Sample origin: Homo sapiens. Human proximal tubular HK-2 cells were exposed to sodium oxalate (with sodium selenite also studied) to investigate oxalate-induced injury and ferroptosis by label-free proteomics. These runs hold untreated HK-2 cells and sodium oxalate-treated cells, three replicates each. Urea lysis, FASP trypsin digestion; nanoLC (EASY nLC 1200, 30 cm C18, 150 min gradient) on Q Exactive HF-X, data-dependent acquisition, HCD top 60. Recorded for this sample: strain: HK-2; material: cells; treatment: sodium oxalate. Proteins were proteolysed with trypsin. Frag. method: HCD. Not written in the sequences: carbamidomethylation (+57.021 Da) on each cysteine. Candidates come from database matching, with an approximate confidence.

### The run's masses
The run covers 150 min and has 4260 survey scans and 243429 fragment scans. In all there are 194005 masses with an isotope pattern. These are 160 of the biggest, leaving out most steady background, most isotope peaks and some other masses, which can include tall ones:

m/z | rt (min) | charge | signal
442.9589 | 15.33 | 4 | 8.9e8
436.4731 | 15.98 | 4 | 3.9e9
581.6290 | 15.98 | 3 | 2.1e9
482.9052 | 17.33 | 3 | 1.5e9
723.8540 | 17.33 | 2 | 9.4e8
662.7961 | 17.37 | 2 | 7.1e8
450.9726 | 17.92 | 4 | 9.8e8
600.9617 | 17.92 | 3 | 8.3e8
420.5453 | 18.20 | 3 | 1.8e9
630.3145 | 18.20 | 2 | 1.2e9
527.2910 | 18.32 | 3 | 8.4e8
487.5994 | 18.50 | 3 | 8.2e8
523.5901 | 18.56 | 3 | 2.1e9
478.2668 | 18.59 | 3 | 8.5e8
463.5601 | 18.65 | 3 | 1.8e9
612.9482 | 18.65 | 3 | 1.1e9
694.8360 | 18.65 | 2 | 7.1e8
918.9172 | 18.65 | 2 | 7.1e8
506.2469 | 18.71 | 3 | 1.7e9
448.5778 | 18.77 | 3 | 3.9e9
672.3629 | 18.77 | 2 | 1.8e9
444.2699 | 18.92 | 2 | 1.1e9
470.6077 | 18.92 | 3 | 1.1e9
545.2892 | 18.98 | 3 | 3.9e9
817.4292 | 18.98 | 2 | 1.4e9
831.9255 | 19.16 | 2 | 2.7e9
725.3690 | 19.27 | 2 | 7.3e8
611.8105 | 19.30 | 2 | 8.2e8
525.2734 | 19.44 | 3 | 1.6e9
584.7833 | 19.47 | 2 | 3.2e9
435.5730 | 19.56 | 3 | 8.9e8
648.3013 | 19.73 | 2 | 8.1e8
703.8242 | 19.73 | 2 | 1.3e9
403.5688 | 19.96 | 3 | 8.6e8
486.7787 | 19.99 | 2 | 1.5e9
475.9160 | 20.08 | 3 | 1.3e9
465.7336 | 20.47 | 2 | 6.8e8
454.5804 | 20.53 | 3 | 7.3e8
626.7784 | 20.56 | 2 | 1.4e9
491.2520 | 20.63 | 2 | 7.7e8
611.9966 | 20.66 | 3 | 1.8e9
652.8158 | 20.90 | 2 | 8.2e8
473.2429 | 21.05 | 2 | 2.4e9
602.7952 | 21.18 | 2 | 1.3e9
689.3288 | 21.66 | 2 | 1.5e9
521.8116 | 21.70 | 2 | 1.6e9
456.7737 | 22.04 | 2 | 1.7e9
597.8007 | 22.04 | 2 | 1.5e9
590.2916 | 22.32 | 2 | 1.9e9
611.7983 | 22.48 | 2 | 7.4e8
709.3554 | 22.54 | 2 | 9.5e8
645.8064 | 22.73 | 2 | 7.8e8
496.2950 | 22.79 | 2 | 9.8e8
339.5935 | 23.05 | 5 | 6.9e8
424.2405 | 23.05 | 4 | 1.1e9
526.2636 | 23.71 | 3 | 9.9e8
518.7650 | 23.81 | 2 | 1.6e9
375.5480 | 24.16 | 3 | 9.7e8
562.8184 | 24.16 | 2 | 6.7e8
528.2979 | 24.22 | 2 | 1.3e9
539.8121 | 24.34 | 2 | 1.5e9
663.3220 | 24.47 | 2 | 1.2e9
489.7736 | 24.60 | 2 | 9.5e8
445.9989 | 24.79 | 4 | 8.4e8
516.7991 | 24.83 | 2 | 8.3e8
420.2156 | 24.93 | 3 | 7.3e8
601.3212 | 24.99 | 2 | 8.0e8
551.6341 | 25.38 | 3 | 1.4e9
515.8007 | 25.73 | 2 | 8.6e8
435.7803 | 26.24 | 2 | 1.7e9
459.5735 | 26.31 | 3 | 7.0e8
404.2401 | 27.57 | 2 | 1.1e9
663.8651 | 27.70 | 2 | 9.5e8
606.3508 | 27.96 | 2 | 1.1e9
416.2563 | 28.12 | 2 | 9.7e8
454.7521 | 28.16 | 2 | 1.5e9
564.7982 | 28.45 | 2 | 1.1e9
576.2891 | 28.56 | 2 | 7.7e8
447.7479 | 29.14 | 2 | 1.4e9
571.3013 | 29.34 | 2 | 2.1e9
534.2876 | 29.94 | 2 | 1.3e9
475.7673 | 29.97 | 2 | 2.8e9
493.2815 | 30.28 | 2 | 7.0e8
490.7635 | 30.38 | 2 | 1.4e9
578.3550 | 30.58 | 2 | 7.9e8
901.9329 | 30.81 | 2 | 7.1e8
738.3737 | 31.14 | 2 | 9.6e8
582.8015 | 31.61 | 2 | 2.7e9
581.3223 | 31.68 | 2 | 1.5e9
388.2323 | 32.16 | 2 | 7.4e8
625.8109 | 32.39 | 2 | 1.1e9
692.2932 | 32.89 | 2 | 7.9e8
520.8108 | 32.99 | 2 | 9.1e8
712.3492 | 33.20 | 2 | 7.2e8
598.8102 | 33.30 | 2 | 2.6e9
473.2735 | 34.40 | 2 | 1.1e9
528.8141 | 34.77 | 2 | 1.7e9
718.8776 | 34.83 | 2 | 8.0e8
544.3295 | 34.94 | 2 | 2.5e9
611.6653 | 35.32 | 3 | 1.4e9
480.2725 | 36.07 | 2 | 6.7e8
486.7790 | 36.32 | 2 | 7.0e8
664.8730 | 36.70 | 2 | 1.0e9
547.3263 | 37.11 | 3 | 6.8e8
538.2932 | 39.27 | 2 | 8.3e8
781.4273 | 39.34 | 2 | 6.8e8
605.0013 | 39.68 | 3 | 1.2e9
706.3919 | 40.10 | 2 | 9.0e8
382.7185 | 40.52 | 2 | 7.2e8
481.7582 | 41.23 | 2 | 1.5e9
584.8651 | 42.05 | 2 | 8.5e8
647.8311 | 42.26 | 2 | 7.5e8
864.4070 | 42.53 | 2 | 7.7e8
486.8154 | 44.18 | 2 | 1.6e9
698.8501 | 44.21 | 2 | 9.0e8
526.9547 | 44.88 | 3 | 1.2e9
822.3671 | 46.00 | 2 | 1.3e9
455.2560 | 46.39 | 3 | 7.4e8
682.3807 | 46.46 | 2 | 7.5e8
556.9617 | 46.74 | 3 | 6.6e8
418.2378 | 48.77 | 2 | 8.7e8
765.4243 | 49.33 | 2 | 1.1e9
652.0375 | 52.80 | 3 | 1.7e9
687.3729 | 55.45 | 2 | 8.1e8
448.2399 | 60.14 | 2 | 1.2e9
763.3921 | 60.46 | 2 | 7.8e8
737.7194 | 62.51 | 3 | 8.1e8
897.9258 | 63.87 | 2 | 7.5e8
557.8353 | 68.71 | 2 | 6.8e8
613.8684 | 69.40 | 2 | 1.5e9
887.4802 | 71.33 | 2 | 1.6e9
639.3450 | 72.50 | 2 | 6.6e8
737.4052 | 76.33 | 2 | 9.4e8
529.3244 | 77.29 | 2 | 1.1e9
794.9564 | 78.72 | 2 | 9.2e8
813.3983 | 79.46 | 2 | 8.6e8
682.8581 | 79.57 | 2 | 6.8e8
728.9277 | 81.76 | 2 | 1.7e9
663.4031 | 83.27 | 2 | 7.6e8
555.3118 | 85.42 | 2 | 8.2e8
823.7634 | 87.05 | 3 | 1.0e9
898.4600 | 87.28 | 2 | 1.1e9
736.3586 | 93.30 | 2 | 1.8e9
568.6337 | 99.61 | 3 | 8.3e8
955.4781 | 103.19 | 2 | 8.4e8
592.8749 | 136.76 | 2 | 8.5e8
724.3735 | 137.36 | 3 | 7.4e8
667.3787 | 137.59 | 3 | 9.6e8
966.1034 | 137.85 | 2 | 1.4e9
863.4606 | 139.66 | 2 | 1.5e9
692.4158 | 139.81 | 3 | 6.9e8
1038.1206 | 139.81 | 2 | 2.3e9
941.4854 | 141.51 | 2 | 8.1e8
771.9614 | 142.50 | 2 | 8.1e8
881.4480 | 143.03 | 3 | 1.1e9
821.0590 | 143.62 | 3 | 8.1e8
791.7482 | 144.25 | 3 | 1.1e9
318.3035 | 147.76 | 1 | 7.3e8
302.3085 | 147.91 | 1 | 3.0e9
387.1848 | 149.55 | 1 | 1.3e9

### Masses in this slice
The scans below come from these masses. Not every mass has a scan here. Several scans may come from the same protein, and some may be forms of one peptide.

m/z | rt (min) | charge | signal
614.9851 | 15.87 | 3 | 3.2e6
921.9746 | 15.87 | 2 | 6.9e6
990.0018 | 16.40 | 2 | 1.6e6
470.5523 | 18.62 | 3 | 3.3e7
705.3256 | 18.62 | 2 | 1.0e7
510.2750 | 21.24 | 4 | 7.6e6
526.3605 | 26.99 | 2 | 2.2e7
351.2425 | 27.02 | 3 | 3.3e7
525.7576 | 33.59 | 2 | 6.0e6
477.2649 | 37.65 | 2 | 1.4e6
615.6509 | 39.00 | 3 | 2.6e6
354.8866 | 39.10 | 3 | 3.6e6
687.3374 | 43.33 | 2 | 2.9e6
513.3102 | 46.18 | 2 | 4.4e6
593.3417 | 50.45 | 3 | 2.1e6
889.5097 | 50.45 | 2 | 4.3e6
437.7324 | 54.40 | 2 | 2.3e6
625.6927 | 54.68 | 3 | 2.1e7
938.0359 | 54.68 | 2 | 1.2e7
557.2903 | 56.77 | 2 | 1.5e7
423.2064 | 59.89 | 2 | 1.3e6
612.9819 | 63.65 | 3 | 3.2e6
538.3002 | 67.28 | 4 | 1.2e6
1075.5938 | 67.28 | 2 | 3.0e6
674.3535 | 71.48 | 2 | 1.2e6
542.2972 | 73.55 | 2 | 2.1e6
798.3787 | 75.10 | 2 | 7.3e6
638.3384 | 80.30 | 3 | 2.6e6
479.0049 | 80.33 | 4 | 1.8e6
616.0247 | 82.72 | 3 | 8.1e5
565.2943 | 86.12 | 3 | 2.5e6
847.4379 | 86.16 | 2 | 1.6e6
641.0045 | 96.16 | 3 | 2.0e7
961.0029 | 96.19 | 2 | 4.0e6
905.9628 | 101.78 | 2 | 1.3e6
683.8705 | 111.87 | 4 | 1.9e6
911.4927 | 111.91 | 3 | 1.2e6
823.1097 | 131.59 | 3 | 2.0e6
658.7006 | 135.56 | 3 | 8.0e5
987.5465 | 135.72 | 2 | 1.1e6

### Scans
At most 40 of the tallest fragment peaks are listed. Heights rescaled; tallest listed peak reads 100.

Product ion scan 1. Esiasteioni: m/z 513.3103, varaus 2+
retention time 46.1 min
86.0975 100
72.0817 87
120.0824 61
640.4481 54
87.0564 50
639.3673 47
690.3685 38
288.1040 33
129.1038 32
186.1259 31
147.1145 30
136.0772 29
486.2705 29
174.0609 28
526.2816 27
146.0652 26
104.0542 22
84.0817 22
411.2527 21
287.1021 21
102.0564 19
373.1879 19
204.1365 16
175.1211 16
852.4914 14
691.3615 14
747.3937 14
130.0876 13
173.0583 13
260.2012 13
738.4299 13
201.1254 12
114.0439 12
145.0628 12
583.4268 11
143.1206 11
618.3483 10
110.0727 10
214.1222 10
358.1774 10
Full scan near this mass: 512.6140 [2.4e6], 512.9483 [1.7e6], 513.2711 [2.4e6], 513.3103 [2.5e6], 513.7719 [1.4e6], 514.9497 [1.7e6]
Proposed sequence: GDNVGPLILK (0.65); GDNVGPLIIK (0.30)
Leucine and isoleucine cannot be told apart here.
Source protein: CDGSH iron-sulfur domain-containing protein 2 (CISD2, Q8N5K1) (or a close relative)
Fragment ions, taking the likeliest candidate: 72.0817 Imm-V | 84.0817 Imm-K-NH3 | 86.0975 Imm-L/I | 87.0564 Imm-N | 129.1038 y1-H2O+ | 130.0876 y1-NH3+ | 145.0628 a2+ | 147.1145 y1+ | 173.0583 b2+ | 260.2012 y2+ | 287.1021 b3+ | 583.4268 y5+ | 640.4481 y6+

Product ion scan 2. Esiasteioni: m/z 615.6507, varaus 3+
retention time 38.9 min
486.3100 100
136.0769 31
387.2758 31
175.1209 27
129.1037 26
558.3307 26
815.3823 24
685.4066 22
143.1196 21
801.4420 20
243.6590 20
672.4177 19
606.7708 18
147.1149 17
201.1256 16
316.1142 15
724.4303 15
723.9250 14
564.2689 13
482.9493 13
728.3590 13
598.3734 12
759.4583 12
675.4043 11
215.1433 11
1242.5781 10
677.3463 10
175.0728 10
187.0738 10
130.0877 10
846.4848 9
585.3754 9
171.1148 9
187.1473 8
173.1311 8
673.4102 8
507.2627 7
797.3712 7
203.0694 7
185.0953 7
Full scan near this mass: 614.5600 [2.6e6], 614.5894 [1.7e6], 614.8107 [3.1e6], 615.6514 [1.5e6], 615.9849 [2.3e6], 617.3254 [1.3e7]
Proposed sequence: DSFLHQSPSSSSVPTLR (0.90)
Source protein: Microtubule-actin cross-linking factor 1, isoforms 1/2/3/4/5 (MACF1, Q9UPN3)
Fragment ions: 175.0728 a2+ | 175.1209 y1+ | 203.0694 b2+ | 243.6590 y4++ | 486.3100 y4+ | 585.3754 y5+ | 672.4177 y6+ | 728.3590 b6+ | 759.4583 y7+ | 797.3712 b7-H2O+ | 815.3823 b7+ | 846.4848 y8+

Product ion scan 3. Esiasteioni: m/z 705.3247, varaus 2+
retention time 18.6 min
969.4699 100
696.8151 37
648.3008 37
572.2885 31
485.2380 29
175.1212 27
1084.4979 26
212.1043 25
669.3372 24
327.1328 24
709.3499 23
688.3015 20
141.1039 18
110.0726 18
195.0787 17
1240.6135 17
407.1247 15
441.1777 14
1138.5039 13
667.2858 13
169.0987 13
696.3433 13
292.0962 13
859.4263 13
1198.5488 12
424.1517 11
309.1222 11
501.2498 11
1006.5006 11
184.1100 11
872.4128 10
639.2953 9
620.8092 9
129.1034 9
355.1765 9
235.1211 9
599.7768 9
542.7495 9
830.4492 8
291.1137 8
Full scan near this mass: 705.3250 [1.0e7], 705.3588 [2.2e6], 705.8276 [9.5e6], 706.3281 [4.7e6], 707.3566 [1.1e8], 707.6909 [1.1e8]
Proposed sequence: NPNDPYHAYYR (0.99)
Source protein: Splicing factor 3A subunit 1 (SF3A1, Q15459)
Fragment ions: 110.0726 Imm-H | 175.1212 y1+ | 184.1100 a2+ | 195.0787 b2-NH3+ | 212.1043 b2+ | 309.1222 b3-NH3+ | 327.1328 PND internal | 355.1765 y5++ | 424.1517 b4-NH3+ | 441.1777 b4+ | 485.2380 y7++ | 501.2498 y3+ | 542.7495 y8++ | 572.2885 y4+ | 599.7768 y9++ | 639.2953 y10-H2O++ | 648.3008 y10++ | 696.8151 precursor-NH3++ | 709.3499 y5+ | 872.4128 y6+ | 969.4699 y7+ | 1084.4979 y8+ | 1198.5488 y9+

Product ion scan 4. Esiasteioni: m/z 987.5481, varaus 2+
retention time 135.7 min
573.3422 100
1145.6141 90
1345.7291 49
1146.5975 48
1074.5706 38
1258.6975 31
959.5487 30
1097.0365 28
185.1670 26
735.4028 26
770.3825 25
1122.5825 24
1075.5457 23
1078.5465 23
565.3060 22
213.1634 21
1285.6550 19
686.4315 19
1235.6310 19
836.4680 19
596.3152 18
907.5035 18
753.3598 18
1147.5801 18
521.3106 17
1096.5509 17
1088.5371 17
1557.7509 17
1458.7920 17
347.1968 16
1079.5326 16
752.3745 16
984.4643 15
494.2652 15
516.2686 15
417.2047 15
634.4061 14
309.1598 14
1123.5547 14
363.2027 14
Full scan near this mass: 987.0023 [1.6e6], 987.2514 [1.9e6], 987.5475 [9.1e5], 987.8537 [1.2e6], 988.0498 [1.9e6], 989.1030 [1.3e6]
Proposed sequence: VISTDLSIADCLLPITSR (0.99)
Source protein: Nucleoporin NUP188 (NUP188, Q5SRE5)
Fragment ions: 185.1670 a2+ | 213.1634 b2+ | 363.2027 y3+ | 417.2047 ISTD internal | 516.2686 b5+ | 573.3422 y5+ | 686.4315 y6+ | 959.5487 y8+ | 1074.5706 y9+ | 1145.6141 y10+ | 1258.6975 y11+ | 1345.7291 y12+ | 1458.7920 y13+

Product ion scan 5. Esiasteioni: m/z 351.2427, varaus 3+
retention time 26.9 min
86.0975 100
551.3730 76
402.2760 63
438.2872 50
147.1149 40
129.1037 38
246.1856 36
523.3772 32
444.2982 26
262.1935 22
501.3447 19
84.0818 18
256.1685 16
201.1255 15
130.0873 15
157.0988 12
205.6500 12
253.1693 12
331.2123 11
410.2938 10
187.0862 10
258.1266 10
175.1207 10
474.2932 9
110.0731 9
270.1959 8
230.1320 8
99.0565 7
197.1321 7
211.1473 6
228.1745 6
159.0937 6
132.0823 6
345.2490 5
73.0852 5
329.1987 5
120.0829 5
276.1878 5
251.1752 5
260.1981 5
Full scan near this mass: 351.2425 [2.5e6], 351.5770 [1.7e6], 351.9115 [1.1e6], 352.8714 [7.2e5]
Proposed sequence: LRPALVGVVK (0.99)
Source protein: GrpE protein homolog 1, mitochondrial (GRPEL1, Q9HAV7)
Fragment ions: 84.0818 Imm-K-NH3 | 86.0975 Imm-L/I | 129.1037 y1-H2O+ | 130.0873 y1-NH3+ | 147.1149 y1+ | 157.0988 VG internal | 175.1207 b3-H2O++ | 228.1745 y2-H2O+ | 246.1856 y2+ | 251.1752 y5++ | 253.1693 b2-NH3+ | 256.1685 VGV internal | 270.1959 b2+ | 276.1878 b5++ | 345.2490 y3+ | 402.2760 y4+ | 410.2938 a4+ | 438.2872 b4+ | 444.2982 b9-H2O++ | 501.3447 y5+ | 523.3772 a5+ | 551.3730 b5+

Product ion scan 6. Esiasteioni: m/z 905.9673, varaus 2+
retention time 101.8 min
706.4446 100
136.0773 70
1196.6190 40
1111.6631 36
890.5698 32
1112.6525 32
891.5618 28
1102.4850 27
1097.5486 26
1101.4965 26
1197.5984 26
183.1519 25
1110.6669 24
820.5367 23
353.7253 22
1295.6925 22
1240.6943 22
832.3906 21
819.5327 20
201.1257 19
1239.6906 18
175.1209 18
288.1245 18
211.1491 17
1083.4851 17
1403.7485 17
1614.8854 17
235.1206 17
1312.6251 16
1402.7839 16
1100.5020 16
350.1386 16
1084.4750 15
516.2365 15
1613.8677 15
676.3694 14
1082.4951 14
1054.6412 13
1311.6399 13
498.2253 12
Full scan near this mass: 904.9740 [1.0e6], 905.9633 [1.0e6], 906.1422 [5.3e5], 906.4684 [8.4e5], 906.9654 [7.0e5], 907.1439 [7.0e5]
Proposed sequence: EVSEAVVDTLESEYLK (0.60)
Source protein: Basement membrane-specific heparan sulfate proteoglycan core protein (HSPG2, P98160), if the peptide is right
Fragment ions: 136.0773 Imm-Y | 201.1257 a2+ | 498.2253 b5-H2O+ | 516.2365 b5+ | 1097.5486 y9+ | 1196.6190 y10+ | 1295.6925 y11+

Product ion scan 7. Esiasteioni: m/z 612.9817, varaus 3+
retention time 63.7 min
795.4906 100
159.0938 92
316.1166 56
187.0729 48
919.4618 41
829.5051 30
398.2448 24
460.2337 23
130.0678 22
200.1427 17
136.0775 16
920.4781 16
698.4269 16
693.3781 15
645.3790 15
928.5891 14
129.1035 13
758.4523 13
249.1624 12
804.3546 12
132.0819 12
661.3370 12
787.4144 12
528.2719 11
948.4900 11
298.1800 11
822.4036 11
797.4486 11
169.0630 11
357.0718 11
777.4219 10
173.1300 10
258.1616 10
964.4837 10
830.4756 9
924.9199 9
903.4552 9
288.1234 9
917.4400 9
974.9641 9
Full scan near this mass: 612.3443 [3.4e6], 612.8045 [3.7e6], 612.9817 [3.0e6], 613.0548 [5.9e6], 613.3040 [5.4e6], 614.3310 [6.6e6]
Proposed sequence: LKTEDSLMPEEEFLR (0.60)
Source protein: Splicing factor 3A subunit 1 (SF3A1, Q15459), if the peptide is right
Fragment ions: 460.2337 y7++ | 787.4144 b7+ | 822.4036 y6+ | 919.4618 y7+

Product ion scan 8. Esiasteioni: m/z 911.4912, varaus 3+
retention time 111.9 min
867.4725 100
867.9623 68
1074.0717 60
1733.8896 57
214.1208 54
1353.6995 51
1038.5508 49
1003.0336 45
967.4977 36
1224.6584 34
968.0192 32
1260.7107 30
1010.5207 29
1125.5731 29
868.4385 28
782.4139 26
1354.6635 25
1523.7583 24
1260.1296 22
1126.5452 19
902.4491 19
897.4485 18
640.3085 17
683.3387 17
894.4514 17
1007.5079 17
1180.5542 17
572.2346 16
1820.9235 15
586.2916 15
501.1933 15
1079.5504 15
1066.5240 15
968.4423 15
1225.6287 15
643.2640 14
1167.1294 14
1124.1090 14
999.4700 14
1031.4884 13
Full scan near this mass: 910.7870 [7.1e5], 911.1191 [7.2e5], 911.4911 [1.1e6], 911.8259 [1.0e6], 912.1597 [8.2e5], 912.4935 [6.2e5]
Proposed sequence: NVGESVAAALSPLGIEVDIDVEHGGKR (0.99)
Source protein: Sequestosome-1 (SQSTM1, Q13501)
Fragment ions: 214.1208 b2+ | 586.2916 b6+ | 782.4139 y7+ | 867.4725 y16++ | 894.4514 b10-H2O+ | 897.4485 y8+ | 902.4491 y17-NH3++ | 967.4977 y18++ | 1003.0336 y19++ | 1010.5207 y9+ | 1038.5508 y20++ | 1074.0717 y21++ | 1079.5504 b12-NH3+ | 1125.5731 y10+ | 1167.1294 y23++ | 1260.1296 y25++ | 1353.6995 y12+ | 1523.7583 y14+ | 1733.8896 y16+ | 1820.9235 y17+

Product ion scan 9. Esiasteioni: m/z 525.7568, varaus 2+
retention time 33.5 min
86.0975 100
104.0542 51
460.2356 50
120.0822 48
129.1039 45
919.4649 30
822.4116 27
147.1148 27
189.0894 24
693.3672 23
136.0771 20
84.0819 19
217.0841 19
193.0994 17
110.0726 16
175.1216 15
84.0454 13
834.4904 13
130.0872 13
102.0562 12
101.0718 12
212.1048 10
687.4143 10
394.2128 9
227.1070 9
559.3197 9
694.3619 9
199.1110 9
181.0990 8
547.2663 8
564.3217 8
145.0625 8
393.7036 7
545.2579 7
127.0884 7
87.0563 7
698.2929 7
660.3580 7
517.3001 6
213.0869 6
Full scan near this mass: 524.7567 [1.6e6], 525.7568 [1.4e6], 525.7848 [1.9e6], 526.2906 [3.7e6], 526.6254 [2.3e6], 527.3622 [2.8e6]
Proposed sequence: MPEEEFLR (0.99)
Source protein: Splicing factor 3A subunit 1 (SF3A1, Q15459)
Fragment ions: 84.0454 Imm-E-H2O | 86.0975 Imm-L/I | 102.0562 Imm-E | 104.0542 Imm-M | 120.0822 Imm-F | 175.1216 y1+ | 199.1110 PE-CO internal | 227.1070 PE internal | 460.2356 y7++ | 564.3217 y4+ | 693.3672 y5+ | 822.4116 y6+ | 919.4649 y7+

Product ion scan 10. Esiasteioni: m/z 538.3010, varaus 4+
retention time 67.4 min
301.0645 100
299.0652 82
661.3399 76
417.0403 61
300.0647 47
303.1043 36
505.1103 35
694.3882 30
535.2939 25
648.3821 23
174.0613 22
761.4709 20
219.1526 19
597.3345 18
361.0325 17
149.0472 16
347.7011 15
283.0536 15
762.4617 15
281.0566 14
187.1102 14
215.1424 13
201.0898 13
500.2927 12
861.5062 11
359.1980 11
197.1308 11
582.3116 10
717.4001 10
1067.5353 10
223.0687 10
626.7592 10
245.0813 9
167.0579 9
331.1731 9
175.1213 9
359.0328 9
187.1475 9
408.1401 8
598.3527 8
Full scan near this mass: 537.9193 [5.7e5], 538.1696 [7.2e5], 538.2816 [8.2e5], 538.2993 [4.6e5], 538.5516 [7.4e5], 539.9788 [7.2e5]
Proposed sequence: EDSAPSKPVVGIIYPPPEVR (0.90)
Source protein: Splicing factor 3A subunit 1 (SF3A1, Q15459)
Fragment ions: 175.1213 y1+ | 245.0813 b2+ | 347.7011 y6++ | 500.2927 y4+ | 582.3116 b12-NH3++ | 597.3345 y5+ | 694.3882 y6+ | 717.4001 precursor+++ | 1067.5353 b11+

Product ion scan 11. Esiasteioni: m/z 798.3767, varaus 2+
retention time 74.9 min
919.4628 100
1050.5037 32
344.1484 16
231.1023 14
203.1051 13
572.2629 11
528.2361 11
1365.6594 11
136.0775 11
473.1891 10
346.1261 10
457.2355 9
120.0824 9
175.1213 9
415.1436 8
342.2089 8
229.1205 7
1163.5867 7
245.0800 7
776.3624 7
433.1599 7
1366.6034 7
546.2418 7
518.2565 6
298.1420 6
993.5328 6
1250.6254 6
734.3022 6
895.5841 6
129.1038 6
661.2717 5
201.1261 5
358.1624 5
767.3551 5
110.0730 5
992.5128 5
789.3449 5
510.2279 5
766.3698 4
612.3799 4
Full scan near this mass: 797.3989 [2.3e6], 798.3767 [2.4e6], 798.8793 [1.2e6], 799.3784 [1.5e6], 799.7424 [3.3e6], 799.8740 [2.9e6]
Proposed sequence: TEDSLMPEEEFLR (0.99)
Source protein: Splicing factor 3A subunit 1 (SF3A1, Q15459)
Fragment ions: 120.0824 Imm-F | 175.1213 y1+ | 201.1261 SL internal | 203.1051 a2+ | 231.1023 b2+ | 245.0800 ED internal | 346.1261 b3+ | 415.1436 b4-H2O+ | 433.1599 b4+ | 528.2361 b5-H2O+ | 546.2418 b5+ | 919.4628 y7+ | 1050.5037 y8+ | 1163.5867 y9+ | 1250.6254 y10+ | 1365.6594 y11+

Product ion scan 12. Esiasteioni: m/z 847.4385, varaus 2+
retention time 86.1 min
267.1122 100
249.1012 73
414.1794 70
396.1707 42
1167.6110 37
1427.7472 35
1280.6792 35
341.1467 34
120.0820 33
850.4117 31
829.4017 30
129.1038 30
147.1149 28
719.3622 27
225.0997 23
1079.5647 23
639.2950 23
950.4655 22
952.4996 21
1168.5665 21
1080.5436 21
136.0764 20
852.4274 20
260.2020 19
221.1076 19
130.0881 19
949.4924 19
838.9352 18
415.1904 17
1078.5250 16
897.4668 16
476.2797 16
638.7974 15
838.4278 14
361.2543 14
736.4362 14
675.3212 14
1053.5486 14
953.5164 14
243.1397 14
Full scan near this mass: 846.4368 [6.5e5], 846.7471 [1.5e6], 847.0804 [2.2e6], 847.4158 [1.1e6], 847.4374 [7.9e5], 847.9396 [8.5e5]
Proposed sequence: EHFLNTTDFLDTIK (0.99)
Source protein: Isocitrate dehydrogenase [NADP], mitochondrial (IDH2, P48735)
Fragment ions: 120.0820 Imm-F | 129.1038 y1-H2O+ | 130.0881 y1-NH3+ | 147.1149 y1+ | 249.1012 b2-H2O+ | 260.2020 y2+ | 267.1122 b2+ | 361.2543 y3+ | 396.1707 b3-H2O+ | 414.1794 b3+ | 476.2797 y4+ | 736.4362 y6+ | 838.4278 precursor-H2O++ | 838.9352 precursor-NH3++ | 952.4996 y8+ | 1053.5486 y9+ | 1167.6110 y10+ | 1280.6792 y11+ | 1427.7472 y12+

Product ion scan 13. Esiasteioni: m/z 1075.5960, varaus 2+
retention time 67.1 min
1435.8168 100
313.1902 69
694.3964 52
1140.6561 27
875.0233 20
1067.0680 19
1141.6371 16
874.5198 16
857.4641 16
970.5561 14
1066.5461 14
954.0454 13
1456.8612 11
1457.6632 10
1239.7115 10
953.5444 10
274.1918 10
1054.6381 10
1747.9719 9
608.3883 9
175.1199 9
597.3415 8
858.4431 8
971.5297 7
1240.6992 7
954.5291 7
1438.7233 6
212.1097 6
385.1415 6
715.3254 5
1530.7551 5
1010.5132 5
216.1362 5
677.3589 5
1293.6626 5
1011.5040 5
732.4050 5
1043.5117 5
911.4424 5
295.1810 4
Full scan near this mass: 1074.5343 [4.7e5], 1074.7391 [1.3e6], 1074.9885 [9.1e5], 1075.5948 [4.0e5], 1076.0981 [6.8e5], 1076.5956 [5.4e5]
Same neutral mass as scan 10, at another charge and at about the same time. Recurring here: that scan's y1+, y5+ and y6+.
Proposed sequence: EDSAPSKPVVGIIYPPPEVR (0.99)
Source protein: Splicing factor 3A subunit 1 (SF3A1, Q15459)
Fragment ions: 175.1199 y1+ | 216.1362 SK internal | 274.1918 y2+ | 313.1902 PSK internal | 385.1415 b4-H2O+ | 597.3415 y5+ | 677.3589 y6-NH3+ | 694.3964 y6+ | 715.3254 b7+ | 857.4641 y7+ | 874.5198 y16++ | 875.0233 y16++ isotope | 911.4424 b9+ | 953.5444 y18++ | 954.0454 y18++ isotope | 970.5561 y8+ | 1010.5132 b10+ | 1067.0680 precursor-NH3++ | 1140.6561 y10+ | 1239.7115 y11+ | 1435.8168 y13+

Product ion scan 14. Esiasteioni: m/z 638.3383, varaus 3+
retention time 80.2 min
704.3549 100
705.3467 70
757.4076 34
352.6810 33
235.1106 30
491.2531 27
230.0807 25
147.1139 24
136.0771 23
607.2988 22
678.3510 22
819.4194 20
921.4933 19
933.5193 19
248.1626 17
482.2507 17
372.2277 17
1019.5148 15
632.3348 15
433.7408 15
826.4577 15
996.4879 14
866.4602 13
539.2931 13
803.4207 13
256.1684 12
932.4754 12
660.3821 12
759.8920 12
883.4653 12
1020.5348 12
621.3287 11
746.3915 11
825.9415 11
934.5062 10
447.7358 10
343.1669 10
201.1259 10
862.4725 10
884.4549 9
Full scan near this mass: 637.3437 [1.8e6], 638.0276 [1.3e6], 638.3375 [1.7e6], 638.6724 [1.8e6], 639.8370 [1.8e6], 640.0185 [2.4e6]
Proposed sequence: DFLRPQHSLFNYFTK (0.99)
Source protein: Splicing factor 3A subunit 1 (SF3A1, Q15459)
Fragment ions: 136.0771 Imm-Y | 147.1139 y1+ | 235.1106 a2+ | 248.1626 y2+ | 447.7358 b7++ | 482.2507 b8-H2O++ | 491.2531 b8++ | 621.3287 b10++ | 632.3348 precursor-H2O+++ | 678.3510 b11++ | 757.4076 b6+ | 759.8920 b12++ | 819.4194 y6+ | 825.9415 y13++ | 1019.5148 y8+

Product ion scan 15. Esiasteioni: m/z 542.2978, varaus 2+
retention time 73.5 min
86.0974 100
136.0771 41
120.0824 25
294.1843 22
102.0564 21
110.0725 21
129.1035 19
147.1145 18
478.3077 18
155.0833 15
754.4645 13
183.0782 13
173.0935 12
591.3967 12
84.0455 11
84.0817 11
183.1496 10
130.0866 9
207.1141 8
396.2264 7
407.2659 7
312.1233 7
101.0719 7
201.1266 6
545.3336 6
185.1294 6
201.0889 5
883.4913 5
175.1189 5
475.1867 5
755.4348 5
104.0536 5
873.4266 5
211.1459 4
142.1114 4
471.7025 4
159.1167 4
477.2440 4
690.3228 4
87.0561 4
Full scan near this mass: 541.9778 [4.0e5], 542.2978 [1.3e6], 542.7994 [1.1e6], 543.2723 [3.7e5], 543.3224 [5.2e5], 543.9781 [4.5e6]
Proposed sequence: EAEYLAIFK (0.99)
Source protein: Sorting nexin-6 (SNX6, Q9UNH7) (or a close relative)
Fragment ions: 84.0455 Imm-E-H2O | 84.0817 Imm-K-NH3 | 86.0974 Imm-L/I | 102.0564 a1+ | 120.0824 Imm-F | 129.1035 y1-H2O+ | 130.0866 y1-NH3+ | 136.0771 Imm-Y | 147.1145 y1+ | 173.0935 a2+ | 183.0782 b2-H2O+ | 185.1294 LA internal | 201.0889 b2+ | 294.1843 y2+ | 312.1233 b3-H2O+ | 407.2659 y3+ | 475.1867 b4-H2O+ | 478.3077 y4+ | 591.3967 y5+ | 754.4645 y6+ | 883.4913 y7+

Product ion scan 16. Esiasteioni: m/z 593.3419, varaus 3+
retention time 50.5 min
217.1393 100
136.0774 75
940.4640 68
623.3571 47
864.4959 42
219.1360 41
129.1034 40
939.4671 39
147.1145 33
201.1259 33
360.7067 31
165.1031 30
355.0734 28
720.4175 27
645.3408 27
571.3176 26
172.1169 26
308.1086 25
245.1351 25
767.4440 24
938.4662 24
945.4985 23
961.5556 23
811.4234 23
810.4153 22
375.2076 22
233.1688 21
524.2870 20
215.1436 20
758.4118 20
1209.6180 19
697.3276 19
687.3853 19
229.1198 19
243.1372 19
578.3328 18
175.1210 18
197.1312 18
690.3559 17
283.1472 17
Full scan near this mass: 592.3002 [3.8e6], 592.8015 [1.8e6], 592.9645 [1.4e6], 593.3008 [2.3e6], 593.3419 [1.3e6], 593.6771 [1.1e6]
Proposed sequence: AGPVQAVPPPPPVPTEPK (0.90)
Source protein: Splicing factor 3A subunit 1 (SF3A1, Q15459)
Fragment ions: 129.1034 y1-H2O+ | 147.1145 y1+ | 229.1198 y4-NH3++ | 524.2870 b6+ | 571.3176 y5+ | 578.3328 y11++ | 623.3571 b7+ | 720.4175 b8+ | 767.4440 y7+ | 864.4959 y8+ | 961.5556 y9+

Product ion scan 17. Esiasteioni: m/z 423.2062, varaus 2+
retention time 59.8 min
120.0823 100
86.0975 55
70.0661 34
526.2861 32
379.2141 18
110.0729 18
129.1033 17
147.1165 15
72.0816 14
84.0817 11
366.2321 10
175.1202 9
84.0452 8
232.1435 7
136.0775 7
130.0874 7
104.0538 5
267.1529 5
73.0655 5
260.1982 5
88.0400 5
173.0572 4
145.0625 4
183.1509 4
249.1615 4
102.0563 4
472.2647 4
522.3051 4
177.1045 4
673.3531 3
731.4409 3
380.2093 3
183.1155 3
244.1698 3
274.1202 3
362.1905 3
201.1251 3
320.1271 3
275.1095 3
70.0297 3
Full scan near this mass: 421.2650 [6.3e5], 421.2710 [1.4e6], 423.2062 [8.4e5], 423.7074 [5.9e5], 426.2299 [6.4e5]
Proposed sequence: DGFFFGR (0.98)
Source protein: Lysosomal alpha-mannosidase (MAN2B1, O00754)
Fragment ions: 88.0400 a1+ | 120.0823 Imm-F | 145.0625 a2+ | 173.0572 b2+ | 175.1202 y1+ | 232.1435 y2+ | 320.1271 b3+ | 362.1905 y3-NH3+ | 379.2141 y3+ | 526.2861 y4+ | 673.3531 y5+

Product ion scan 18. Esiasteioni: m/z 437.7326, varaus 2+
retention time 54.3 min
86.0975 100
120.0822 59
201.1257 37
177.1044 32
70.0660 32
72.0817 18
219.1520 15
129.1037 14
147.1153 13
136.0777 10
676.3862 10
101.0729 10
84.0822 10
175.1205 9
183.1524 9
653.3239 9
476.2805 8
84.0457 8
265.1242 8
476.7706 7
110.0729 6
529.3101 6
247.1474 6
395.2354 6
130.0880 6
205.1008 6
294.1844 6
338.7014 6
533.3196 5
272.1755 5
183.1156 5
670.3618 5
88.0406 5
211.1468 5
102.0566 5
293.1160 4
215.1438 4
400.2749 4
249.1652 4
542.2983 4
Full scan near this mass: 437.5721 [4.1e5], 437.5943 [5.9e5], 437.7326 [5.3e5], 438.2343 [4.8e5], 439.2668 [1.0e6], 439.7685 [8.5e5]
Proposed sequence: GFQFTFK (0.85)
Source protein: DnaJ homolog subfamily A member 2 (DNAJA2, O60884)
Fragment ions: 84.0457 Imm-Q-NH3 | 84.0822 Imm-K-NH3 | 101.0729 Imm-Q | 120.0822 Imm-F | 129.1037 y1-H2O+ | 130.0880 y1-NH3+ | 147.1153 y1+ | 177.1044 a2+ | 205.1008 b2+ | 294.1844 y2+ | 395.2354 y3+ | 542.2983 y4+ | 653.3239 y5-NH3+ | 670.3618 y5+

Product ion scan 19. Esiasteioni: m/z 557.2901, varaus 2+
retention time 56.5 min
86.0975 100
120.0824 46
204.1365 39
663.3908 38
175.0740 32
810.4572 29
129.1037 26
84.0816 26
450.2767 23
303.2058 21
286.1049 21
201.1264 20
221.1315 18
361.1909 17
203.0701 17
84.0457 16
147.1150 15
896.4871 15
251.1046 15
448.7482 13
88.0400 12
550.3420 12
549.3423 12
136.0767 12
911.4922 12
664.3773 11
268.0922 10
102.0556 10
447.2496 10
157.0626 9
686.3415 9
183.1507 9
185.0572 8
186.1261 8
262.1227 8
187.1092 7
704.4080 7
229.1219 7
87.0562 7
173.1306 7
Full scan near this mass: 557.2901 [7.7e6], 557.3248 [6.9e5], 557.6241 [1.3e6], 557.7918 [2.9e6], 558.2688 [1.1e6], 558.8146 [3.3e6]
Proposed sequence: DSTFNVFVGK (0.99)
Source protein: Peptidyl-prolyl cis-trans isomerase FKBP9 (FKBP9, O95302)
Fragment ions: 84.0816 Imm-K-NH3 | 87.0562 Imm-N | 88.0400 a1+ | 120.0824 Imm-F | 129.1037 y1-H2O+ | 147.1150 y1+ | 175.0740 a2+ | 185.0572 b2-H2O+ | 186.1261 y2-H2O+ | 187.1092 y2-NH3+ | 203.0701 b2+ | 204.1365 y2+ | 262.1227 FN internal | 286.1049 b3-H2O+ | 303.2058 y3+ | 361.1909 FNV internal | 447.2496 y8-H2O++ | 450.2767 y4+ | 549.3423 y5+ | 663.3908 y6+ | 810.4572 y7+ | 911.4922 y8+

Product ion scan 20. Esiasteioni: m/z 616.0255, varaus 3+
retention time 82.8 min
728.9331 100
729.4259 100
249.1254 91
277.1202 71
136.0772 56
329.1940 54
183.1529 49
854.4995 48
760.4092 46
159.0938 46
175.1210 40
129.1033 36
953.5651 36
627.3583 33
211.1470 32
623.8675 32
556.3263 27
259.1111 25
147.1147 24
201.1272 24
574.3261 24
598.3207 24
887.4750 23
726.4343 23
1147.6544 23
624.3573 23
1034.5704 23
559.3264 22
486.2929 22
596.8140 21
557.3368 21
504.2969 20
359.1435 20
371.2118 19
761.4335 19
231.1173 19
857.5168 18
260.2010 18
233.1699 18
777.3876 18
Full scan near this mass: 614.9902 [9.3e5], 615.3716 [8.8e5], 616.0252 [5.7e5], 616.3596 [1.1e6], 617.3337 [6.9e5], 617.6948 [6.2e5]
Proposed sequence: EFLPIVGHVQVAQVPGR (0.99)
Source protein: Putative hydroxypyruvate isomerase (HYI, Q5T013)
Fragment ions: 175.1210 y1+ | 183.1529 LP-CO internal | 211.1470 LP internal | 249.1254 a2+ | 259.1111 b2-H2O+ | 277.1202 b2+ | 329.1940 y3+ | 486.2929 y14+++ | 504.2969 PIVGH internal | 556.3263 y5+ | 574.3261 y11++ | 623.8675 y12++ | 627.3583 y6+ | 726.4343 y7+ | 728.9331 y14++ | 854.4995 y8+ | 953.5651 y9+ | 1147.6544 y11+

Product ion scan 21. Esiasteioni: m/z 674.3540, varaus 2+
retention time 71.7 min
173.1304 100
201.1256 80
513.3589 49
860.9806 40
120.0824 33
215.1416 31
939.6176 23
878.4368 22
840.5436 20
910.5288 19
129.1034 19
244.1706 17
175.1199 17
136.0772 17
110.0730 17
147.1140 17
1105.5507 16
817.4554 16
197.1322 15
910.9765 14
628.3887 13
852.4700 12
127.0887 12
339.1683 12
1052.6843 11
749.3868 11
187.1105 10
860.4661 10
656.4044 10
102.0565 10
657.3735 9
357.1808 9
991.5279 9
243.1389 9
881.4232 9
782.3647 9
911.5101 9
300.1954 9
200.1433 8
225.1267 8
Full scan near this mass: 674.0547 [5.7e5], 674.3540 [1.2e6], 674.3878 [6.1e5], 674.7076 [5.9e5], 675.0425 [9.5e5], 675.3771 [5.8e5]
Proposed sequence: EINIEDLCLTK (0.99)
Source protein: CDGSH iron-sulfur domain-containing protein 2 (CISD2, Q8N5K1)
Fragment ions: 102.0565 a1+ | 129.1034 y1-H2O+ | 147.1140 y1+ | 215.1416 a2+ | 225.1267 b2-H2O+ | 243.1389 b2+ | 339.1683 b3-H2O+ | 357.1808 b3+ | 749.3868 y6+ | 878.4368 y7+ | 991.5279 y8+ | 1105.5507 y9+

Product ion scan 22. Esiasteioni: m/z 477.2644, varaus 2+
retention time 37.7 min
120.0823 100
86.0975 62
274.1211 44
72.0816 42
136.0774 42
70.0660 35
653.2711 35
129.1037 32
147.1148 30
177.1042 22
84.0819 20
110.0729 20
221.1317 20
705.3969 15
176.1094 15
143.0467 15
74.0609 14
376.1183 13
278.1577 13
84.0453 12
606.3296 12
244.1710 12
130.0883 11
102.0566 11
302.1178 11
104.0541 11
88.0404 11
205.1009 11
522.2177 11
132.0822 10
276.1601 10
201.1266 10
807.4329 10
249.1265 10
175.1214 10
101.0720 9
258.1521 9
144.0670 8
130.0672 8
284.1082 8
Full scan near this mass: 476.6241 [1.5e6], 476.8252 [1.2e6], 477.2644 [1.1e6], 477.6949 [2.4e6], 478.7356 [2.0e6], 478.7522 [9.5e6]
Proposed sequence: FTVTFNPK (0.45)
Source protein: Methionine aminopeptidase 2 (METAP2, P50579), if the peptide is right
Fragment ions: 70.0660 Imm-P | 72.0816 Imm-V | 74.0609 Imm-T | 84.0819 Imm-K-NH3 | 120.0823 Imm-F | 129.1037 y1-H2O+ | 130.0883 y1-NH3+ | 147.1148 y1+ | 221.1317 a2+ | 249.1265 b2+ | 606.3296 y5+ | 705.3969 y6+

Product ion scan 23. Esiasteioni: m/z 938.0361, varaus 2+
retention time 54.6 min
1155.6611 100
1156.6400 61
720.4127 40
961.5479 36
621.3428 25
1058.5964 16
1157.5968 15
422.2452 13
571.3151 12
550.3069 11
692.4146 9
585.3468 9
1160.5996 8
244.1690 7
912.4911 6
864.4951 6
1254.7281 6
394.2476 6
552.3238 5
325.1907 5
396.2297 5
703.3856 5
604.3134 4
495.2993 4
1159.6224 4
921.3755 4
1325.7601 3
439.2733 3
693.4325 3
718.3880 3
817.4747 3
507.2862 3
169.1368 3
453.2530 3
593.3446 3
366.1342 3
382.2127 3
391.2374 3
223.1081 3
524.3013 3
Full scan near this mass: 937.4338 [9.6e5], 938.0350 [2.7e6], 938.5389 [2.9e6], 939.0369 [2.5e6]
Relative to scan 16, the neutral mass is about 97.05 Da heavier. Shared peaks include scan 16's y5+, y8+ and y9+. Moved by the same mass: that scan's b6+ to 621.3428 (b7+ here), b7+ to 720.4127 (b8+ here), b8+ to 817.4747 (b9+ here), y1+ to 244.1690 (y2+ here).
Proposed sequence: PAGPVQAVPPPPPVPTEPK (0.99)
Source protein: Splicing factor 3A subunit 1 (SF3A1, Q15459)
Fragment ions: 244.1690 y2+ | 325.1907 PVQ internal | 382.2127 GPVQ internal | 391.2374 VPPP internal | 394.2476 a5+ | 396.2297 PVQA internal | 422.2452 b5+ | 495.2993 PVQAV internal | 550.3069 b6+ | 571.3151 y5+ | 585.3468 PPPPPV internal | 593.3446 a7+ | 604.3134 b7-NH3+ | 621.3428 b7+ | 692.4146 a8+ | 703.3856 b8-NH3+ | 720.4127 b8+ | 817.4747 b9+ | 864.4951 y8+ | 961.5479 y9+ | 1058.5964 y10+ | 1155.6611 y11+ | 1254.7281 y12+ | 1325.7601 y13+

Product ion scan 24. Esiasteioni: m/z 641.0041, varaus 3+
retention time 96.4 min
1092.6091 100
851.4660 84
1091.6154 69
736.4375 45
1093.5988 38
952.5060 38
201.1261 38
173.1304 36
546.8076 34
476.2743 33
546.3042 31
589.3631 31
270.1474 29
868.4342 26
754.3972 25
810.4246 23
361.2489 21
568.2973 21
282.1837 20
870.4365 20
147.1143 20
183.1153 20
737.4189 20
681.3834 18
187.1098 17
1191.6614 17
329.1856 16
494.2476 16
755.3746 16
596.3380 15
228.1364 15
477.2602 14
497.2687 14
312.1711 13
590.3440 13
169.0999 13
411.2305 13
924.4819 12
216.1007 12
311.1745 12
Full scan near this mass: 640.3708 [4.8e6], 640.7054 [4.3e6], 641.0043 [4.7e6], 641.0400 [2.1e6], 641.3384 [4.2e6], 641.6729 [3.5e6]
Compared with scan 12, this peptide measures about 227.13 Da heavier. The peaks in common include scan 12's y1+, y3+, y4+, y6+ and y8+. Shifted by that mass: that scan's b2+ to 494.2476 (b4+ here).
Proposed sequence: LNEHFLNTTDFLDTIK (0.99)
Source protein: Isocitrate dehydrogenase [NADP], mitochondrial (IDH2, P48735)
Fragment ions: 147.1143 y1+ | 228.1364 b2+ | 329.1856 a3+ | 361.2489 y3+ | 476.2743 y4+ | 494.2476 b4+ | 589.3631 y5+ | 736.4375 y6+ | 754.3972 b6+ | 851.4660 y7+ | 868.4342 b7+ | 952.5060 y8+

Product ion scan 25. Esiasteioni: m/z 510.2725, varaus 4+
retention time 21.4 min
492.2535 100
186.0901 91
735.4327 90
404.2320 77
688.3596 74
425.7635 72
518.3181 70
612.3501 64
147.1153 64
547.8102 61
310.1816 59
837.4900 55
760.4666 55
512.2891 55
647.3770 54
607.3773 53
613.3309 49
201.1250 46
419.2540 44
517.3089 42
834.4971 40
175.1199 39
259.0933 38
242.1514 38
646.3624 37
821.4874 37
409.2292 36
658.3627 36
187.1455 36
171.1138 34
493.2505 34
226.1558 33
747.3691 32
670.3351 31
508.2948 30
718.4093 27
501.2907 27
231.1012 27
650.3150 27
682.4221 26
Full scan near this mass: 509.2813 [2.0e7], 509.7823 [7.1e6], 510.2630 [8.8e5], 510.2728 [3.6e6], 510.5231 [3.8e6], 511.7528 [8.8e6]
Proposed sequence: AGQTLDINMAGEPKPDRPK (0.90)
Source protein: RNA-binding protein Raly (RALY, Q9UKM9)
Fragment ions: 147.1153 y1+ | 226.1558 y2-H2O+ | 419.2540 y7++ | 512.2891 y9++ | 547.8102 y10++ | 612.3501 y5+ | 613.3309 y11++ | 670.3351 y12++ | 837.4900 y7+

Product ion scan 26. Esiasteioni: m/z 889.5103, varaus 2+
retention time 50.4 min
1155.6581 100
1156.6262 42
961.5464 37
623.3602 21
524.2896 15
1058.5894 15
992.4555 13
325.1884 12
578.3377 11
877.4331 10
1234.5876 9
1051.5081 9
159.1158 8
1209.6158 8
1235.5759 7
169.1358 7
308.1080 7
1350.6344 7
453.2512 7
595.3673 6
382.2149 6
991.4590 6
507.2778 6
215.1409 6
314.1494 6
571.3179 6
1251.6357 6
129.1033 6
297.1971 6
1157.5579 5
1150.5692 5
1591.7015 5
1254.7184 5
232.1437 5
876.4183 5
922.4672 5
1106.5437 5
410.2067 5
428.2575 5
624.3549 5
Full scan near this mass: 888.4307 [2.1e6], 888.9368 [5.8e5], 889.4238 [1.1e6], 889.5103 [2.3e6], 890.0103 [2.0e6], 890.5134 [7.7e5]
The same neutral mass as scan 16, in a different charge state and at about the same time. Shared peaks include that scan's b6+, b7+, y5+, y9+ and y11++.
Proposed sequence: AGPVQAVPPPPPVPTEPK (0.90)
Source protein: Splicing factor 3A subunit 1 (SF3A1, Q15459)
Fragment ions: 129.1033 y1-H2O+ | 297.1971 a4+ | 325.1884 b4+ | 382.2149 GPVQ internal | 453.2512 b5+ | 524.2896 b6+ | 571.3179 y5+ | 578.3377 y11++ | 595.3673 a7+ | 623.3602 b7+ | 961.5464 y9+ | 1058.5894 y10+ | 1155.6581 y11+ | 1254.7184 y12+

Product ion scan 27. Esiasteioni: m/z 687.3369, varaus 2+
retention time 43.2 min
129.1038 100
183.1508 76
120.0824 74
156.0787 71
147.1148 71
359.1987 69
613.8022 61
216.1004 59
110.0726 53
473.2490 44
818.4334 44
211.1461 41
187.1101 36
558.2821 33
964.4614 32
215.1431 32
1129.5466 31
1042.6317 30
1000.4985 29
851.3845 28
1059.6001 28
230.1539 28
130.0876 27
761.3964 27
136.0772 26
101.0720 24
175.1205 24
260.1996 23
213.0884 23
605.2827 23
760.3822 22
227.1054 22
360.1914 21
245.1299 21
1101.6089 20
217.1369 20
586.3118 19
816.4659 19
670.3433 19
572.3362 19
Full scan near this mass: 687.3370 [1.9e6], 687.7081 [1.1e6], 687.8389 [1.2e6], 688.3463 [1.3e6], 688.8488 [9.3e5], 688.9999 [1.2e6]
Proposed sequence: FPENNWINPDK (0.99)
Source protein: DnaJ homolog subfamily A member 2 (DNAJA2, O60884)
Fragment ions: 120.0824 Imm-F | 129.1038 y1-H2O+ | 130.0876 y1-NH3+ | 147.1148 y1+ | 217.1369 a2+ | 245.1299 b2+ | 359.1987 y3+ | 473.2490 y4+ | 605.2827 y10-NH3++ | 613.8022 y10++ | 1000.4985 y8+ | 1129.5466 y9+

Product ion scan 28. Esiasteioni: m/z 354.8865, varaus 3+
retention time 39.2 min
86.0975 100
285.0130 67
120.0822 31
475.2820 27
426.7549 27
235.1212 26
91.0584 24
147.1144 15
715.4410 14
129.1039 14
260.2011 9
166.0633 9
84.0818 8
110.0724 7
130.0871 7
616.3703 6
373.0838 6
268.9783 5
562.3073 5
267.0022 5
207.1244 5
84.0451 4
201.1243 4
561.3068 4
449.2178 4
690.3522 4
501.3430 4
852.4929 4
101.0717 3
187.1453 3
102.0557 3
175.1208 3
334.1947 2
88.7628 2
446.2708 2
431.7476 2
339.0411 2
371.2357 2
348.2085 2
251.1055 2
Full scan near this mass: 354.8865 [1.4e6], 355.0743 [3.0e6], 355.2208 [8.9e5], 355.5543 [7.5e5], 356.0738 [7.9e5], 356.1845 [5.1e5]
Proposed sequence: LPHVDIQLK (0.99)
Source protein: Isocitrate dehydrogenase [NADP], mitochondrial (IDH2, P48735)
Fragment ions: 84.0451 Imm-Q-NH3 | 84.0818 Imm-K-NH3 | 86.0975 Imm-L/I | 101.0717 Imm-Q | 110.0724 Imm-H | 129.1039 y1-H2O+ | 130.0871 y1-NH3+ | 147.1144 y1+ | 207.1244 PH-CO internal | 235.1212 PH internal | 260.2011 y2+ | 348.2085 b3+ | 371.2357 y3-NH3+ | 426.7549 y7++ | 449.2178 PHVD internal | 475.2820 y8++ | 501.3430 y4+ | 562.3073 b5+ | 616.3703 y5+ | 715.4410 y6+ | 852.4929 y7+

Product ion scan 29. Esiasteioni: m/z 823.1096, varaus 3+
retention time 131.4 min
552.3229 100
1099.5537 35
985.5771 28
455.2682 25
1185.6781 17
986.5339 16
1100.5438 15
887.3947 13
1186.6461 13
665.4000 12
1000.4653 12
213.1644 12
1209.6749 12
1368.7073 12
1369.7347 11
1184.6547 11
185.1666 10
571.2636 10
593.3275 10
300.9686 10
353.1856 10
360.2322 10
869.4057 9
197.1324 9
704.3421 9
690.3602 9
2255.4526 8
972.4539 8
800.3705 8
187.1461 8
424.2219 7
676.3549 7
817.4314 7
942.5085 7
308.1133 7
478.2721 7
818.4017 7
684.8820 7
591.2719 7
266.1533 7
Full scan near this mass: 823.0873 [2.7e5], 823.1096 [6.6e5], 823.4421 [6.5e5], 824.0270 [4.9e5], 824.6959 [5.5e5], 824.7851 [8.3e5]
Proposed sequence: VISPTGNEAMVPSVCFLIPPPNK (0.90)
Source protein: Microtubule-actin cross-linking factor 1, isoforms 1/2/3/4/5 (MACF1, Q9UPN3)
Fragment ions: 185.1666 a2+ | 213.1644 b2+ | 455.2682 y4+ | 552.3229 y5+ | 665.4000 y6+ | 676.3549 y12-NH3++ | 684.8820 y12++ | 817.4314 precursor-NH3+++ | 1000.4653 b10+ | 1099.5537 b11+ | 1184.6547 y10+ | 1368.7073 y12+

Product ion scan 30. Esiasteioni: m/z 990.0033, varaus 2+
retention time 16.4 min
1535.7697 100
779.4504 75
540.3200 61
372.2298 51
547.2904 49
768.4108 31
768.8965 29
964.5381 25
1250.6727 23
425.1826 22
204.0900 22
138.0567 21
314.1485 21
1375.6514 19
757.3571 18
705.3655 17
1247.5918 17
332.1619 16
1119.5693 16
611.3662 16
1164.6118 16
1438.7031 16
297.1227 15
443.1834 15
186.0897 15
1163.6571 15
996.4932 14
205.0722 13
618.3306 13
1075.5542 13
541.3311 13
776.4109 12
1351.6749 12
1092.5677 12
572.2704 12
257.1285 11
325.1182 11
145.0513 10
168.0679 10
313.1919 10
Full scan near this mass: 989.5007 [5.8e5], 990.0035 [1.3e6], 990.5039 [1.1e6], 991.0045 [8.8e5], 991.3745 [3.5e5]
Proposed sequence: LAQYQQQQSQASAPSTSR (0.80)
Source protein: Pre-mRNA-splicing regulator WTAP (WTAP, Q15007), if the peptide is right
Fragment ions: 313.1919 b3+ | 547.2904 y5+ | 618.3306 y6+ | 705.3655 y7+ | 776.4109 y8+ | 1119.5693 y11+ | 1247.5918 y12+ | 1375.6514 y13+

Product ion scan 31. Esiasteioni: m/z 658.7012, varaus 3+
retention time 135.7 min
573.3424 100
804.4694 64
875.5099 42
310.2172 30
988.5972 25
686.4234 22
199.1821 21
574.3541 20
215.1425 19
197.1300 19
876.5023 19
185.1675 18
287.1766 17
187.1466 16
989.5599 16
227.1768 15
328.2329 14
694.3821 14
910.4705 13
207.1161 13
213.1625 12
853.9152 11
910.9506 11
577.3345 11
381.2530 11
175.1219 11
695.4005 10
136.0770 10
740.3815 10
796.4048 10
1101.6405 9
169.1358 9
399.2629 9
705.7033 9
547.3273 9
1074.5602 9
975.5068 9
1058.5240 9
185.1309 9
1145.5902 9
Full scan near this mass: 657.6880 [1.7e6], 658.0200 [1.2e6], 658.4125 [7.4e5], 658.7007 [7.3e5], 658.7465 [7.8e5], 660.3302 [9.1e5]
The same neutral mass as scan 4, in a different charge state and at about the same time. The peaks in common include that scan's b2+, y5+, y6+, y9+ and y10+.
Proposed sequence: VISTDLSIADCLLPITSR (0.90)
Source protein: Nucleoporin NUP188 (NUP188, Q5SRE5)
Fragment ions: 175.1219 y1+ | 185.1675 a2+ | 213.1625 b2+ | 287.1766 y5++ | 573.3424 y5+ | 686.4234 y6+ | 1074.5602 y9+ | 1145.5902 y10+

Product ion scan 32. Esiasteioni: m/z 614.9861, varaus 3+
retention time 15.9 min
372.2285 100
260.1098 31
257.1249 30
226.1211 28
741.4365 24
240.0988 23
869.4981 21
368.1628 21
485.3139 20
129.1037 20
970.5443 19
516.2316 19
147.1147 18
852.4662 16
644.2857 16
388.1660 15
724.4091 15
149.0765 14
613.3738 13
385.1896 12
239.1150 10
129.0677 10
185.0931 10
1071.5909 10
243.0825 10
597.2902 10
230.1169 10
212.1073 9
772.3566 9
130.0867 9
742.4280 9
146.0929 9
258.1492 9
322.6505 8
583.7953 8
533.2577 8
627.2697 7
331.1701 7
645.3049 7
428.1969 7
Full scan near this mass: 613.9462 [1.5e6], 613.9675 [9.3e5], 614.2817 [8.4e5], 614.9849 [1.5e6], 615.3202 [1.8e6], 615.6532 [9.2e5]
Proposed sequence: MQQQQQTTQQQLPQK (0.99)
Source protein: Splicing factor 3A subunit 1 (SF3A1, Q15459)
Fragment ions: 129.1037 y1-H2O+ | 130.0867 y1-NH3+ | 147.1147 y1+ | 212.1073 QT-H2O internal | 226.1211 PQ internal | 230.1169 QT internal | 243.0825 b2-NH3+ | 258.1492 y2-NH3+ | 260.1098 b2+ | 372.2285 y3+ | 385.1896 QQQ internal | 388.1660 b3+ | 485.3139 y4+ | 516.2316 b4+ | 613.3738 y5+ | 627.2697 b5-NH3+ | 644.2857 b5+ | 724.4091 y6-NH3+ | 741.4365 y6+ | 772.3566 b6+ | 852.4662 y7-NH3+ | 869.4981 y7+ | 970.5443 y8+ | 1071.5909 y9+

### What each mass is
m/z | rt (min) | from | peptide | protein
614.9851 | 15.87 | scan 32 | MQQQQQTTQQQLPQK | SF3A1
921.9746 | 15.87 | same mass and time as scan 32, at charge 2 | MQQQQQTTQQQLPQK | SF3A1
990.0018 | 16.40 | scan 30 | LAQYQQQQSQASAPSTSR (uncertain) | WTAP, if the peptide is right
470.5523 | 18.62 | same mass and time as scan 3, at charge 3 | NPNDPYHAYYR | SF3A1
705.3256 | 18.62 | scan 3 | NPNDPYHAYYR | SF3A1
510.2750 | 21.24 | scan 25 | AGQTLDINMAGEPKPDRPK | RALY
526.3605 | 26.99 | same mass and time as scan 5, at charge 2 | LRPALVGVVK | GRPEL1
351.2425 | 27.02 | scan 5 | LRPALVGVVK | GRPEL1
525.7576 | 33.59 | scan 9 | MPEEEFLR | SF3A1
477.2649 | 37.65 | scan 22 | FTVTFNPK (only a guess) | METAP2, if the peptide is right
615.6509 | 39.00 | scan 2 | DSFLHQSPSSSSVPTLR | MACF1
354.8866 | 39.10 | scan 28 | LPHVDIQLK | IDH2
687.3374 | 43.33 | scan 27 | FPENNWINPDK | DNAJA2
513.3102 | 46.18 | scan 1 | GDNVGPLILK (I or L uncertain) | CISD2 (or a close relative)
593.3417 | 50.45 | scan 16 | AGPVQAVPPPPPVPTEPK | SF3A1
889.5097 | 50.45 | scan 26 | AGPVQAVPPPPPVPTEPK | SF3A1
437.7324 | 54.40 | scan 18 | GFQFTFK | DNAJA2
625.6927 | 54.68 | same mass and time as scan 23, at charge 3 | PAGPVQAVPPPPPVPTEPK | SF3A1
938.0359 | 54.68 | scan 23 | PAGPVQAVPPPPPVPTEPK | SF3A1
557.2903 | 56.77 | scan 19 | DSTFNVFVGK | FKBP9
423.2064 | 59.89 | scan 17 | DGFFFGR | MAN2B1
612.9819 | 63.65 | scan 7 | LKTEDSLMPEEEFLR (uncertain) | SF3A1, if the peptide is right
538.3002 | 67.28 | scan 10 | EDSAPSKPVVGIIYPPPEVR | SF3A1
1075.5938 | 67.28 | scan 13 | EDSAPSKPVVGIIYPPPEVR | SF3A1
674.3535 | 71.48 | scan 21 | EINIEDLCLTK | CISD2
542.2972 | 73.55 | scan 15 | EAEYLAIFK | SNX6 (or a close relative)
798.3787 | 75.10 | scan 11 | TEDSLMPEEEFLR | SF3A1
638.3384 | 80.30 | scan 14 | DFLRPQHSLFNYFTK | SF3A1
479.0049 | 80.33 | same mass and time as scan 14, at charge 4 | DFLRPQHSLFNYFTK | SF3A1
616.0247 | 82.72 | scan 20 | EFLPIVGHVQVAQVPGR | HYI
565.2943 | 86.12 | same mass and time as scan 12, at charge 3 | EHFLNTTDFLDTIK | IDH2
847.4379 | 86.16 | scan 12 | EHFLNTTDFLDTIK | IDH2
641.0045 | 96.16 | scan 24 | LNEHFLNTTDFLDTIK | IDH2
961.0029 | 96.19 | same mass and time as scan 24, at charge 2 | LNEHFLNTTDFLDTIK | IDH2
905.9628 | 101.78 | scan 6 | EVSEAVVDTLESEYLK (uncertain) | HSPG2, if the peptide is right
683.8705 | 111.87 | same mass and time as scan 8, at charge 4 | NVGESVAAALSPLGIEVDIDVEHGGKR | SQSTM1
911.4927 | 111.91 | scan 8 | NVGESVAAALSPLGIEVDIDVEHGGKR | SQSTM1
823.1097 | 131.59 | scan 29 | VISPTGNEAMVPSVCFLIPPPNK | MACF1
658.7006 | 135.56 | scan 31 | VISTDLSIADCLLPITSR | NUP188
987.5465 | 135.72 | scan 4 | VISTDLSIADCLLPITSR | NUP188

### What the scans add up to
- Scans 1 and 21: 2 peptides of CDGSH iron-sulfur domain-containing protein 2 (CISD2, Q8N5K1). These scans cover residues 85-95 and 122-131 of its 135 residues. 1 of the peptides could also come from a close relative.
- Scans 2 and 29: 2 peptides of Microtubule-actin cross-linking factor 1, isoforms 1/2/3/4/5 (MACF1, Q9UPN3). These scans cover residues 905-927 and 1116-1132 of its 7388 residues.
- Scans 3, 9, 10, 11, 13, 14, 16, 23, 26 and 32: 8 peptides of Splicing factor 3A subunit 1 (SF3A1, Q15459). These scans cover residues 2-20, 31-50, 85-95, 117-131, 196-210 and 687-699 of its 793 residues. Scan 7 may belong here too.
- Scans 12, 24 and 28: 3 peptides of Isocitrate dehydrogenase [NADP], mitochondrial (IDH2, P48735). These scans cover residues 72-80 and 427-442 of its 452 residues.
- Scans 18 and 27: 2 peptides of DnaJ homolog subfamily A member 2 (DNAJA2, O60884). These scans cover residues 281-287 and 337-347 of its 412 residues.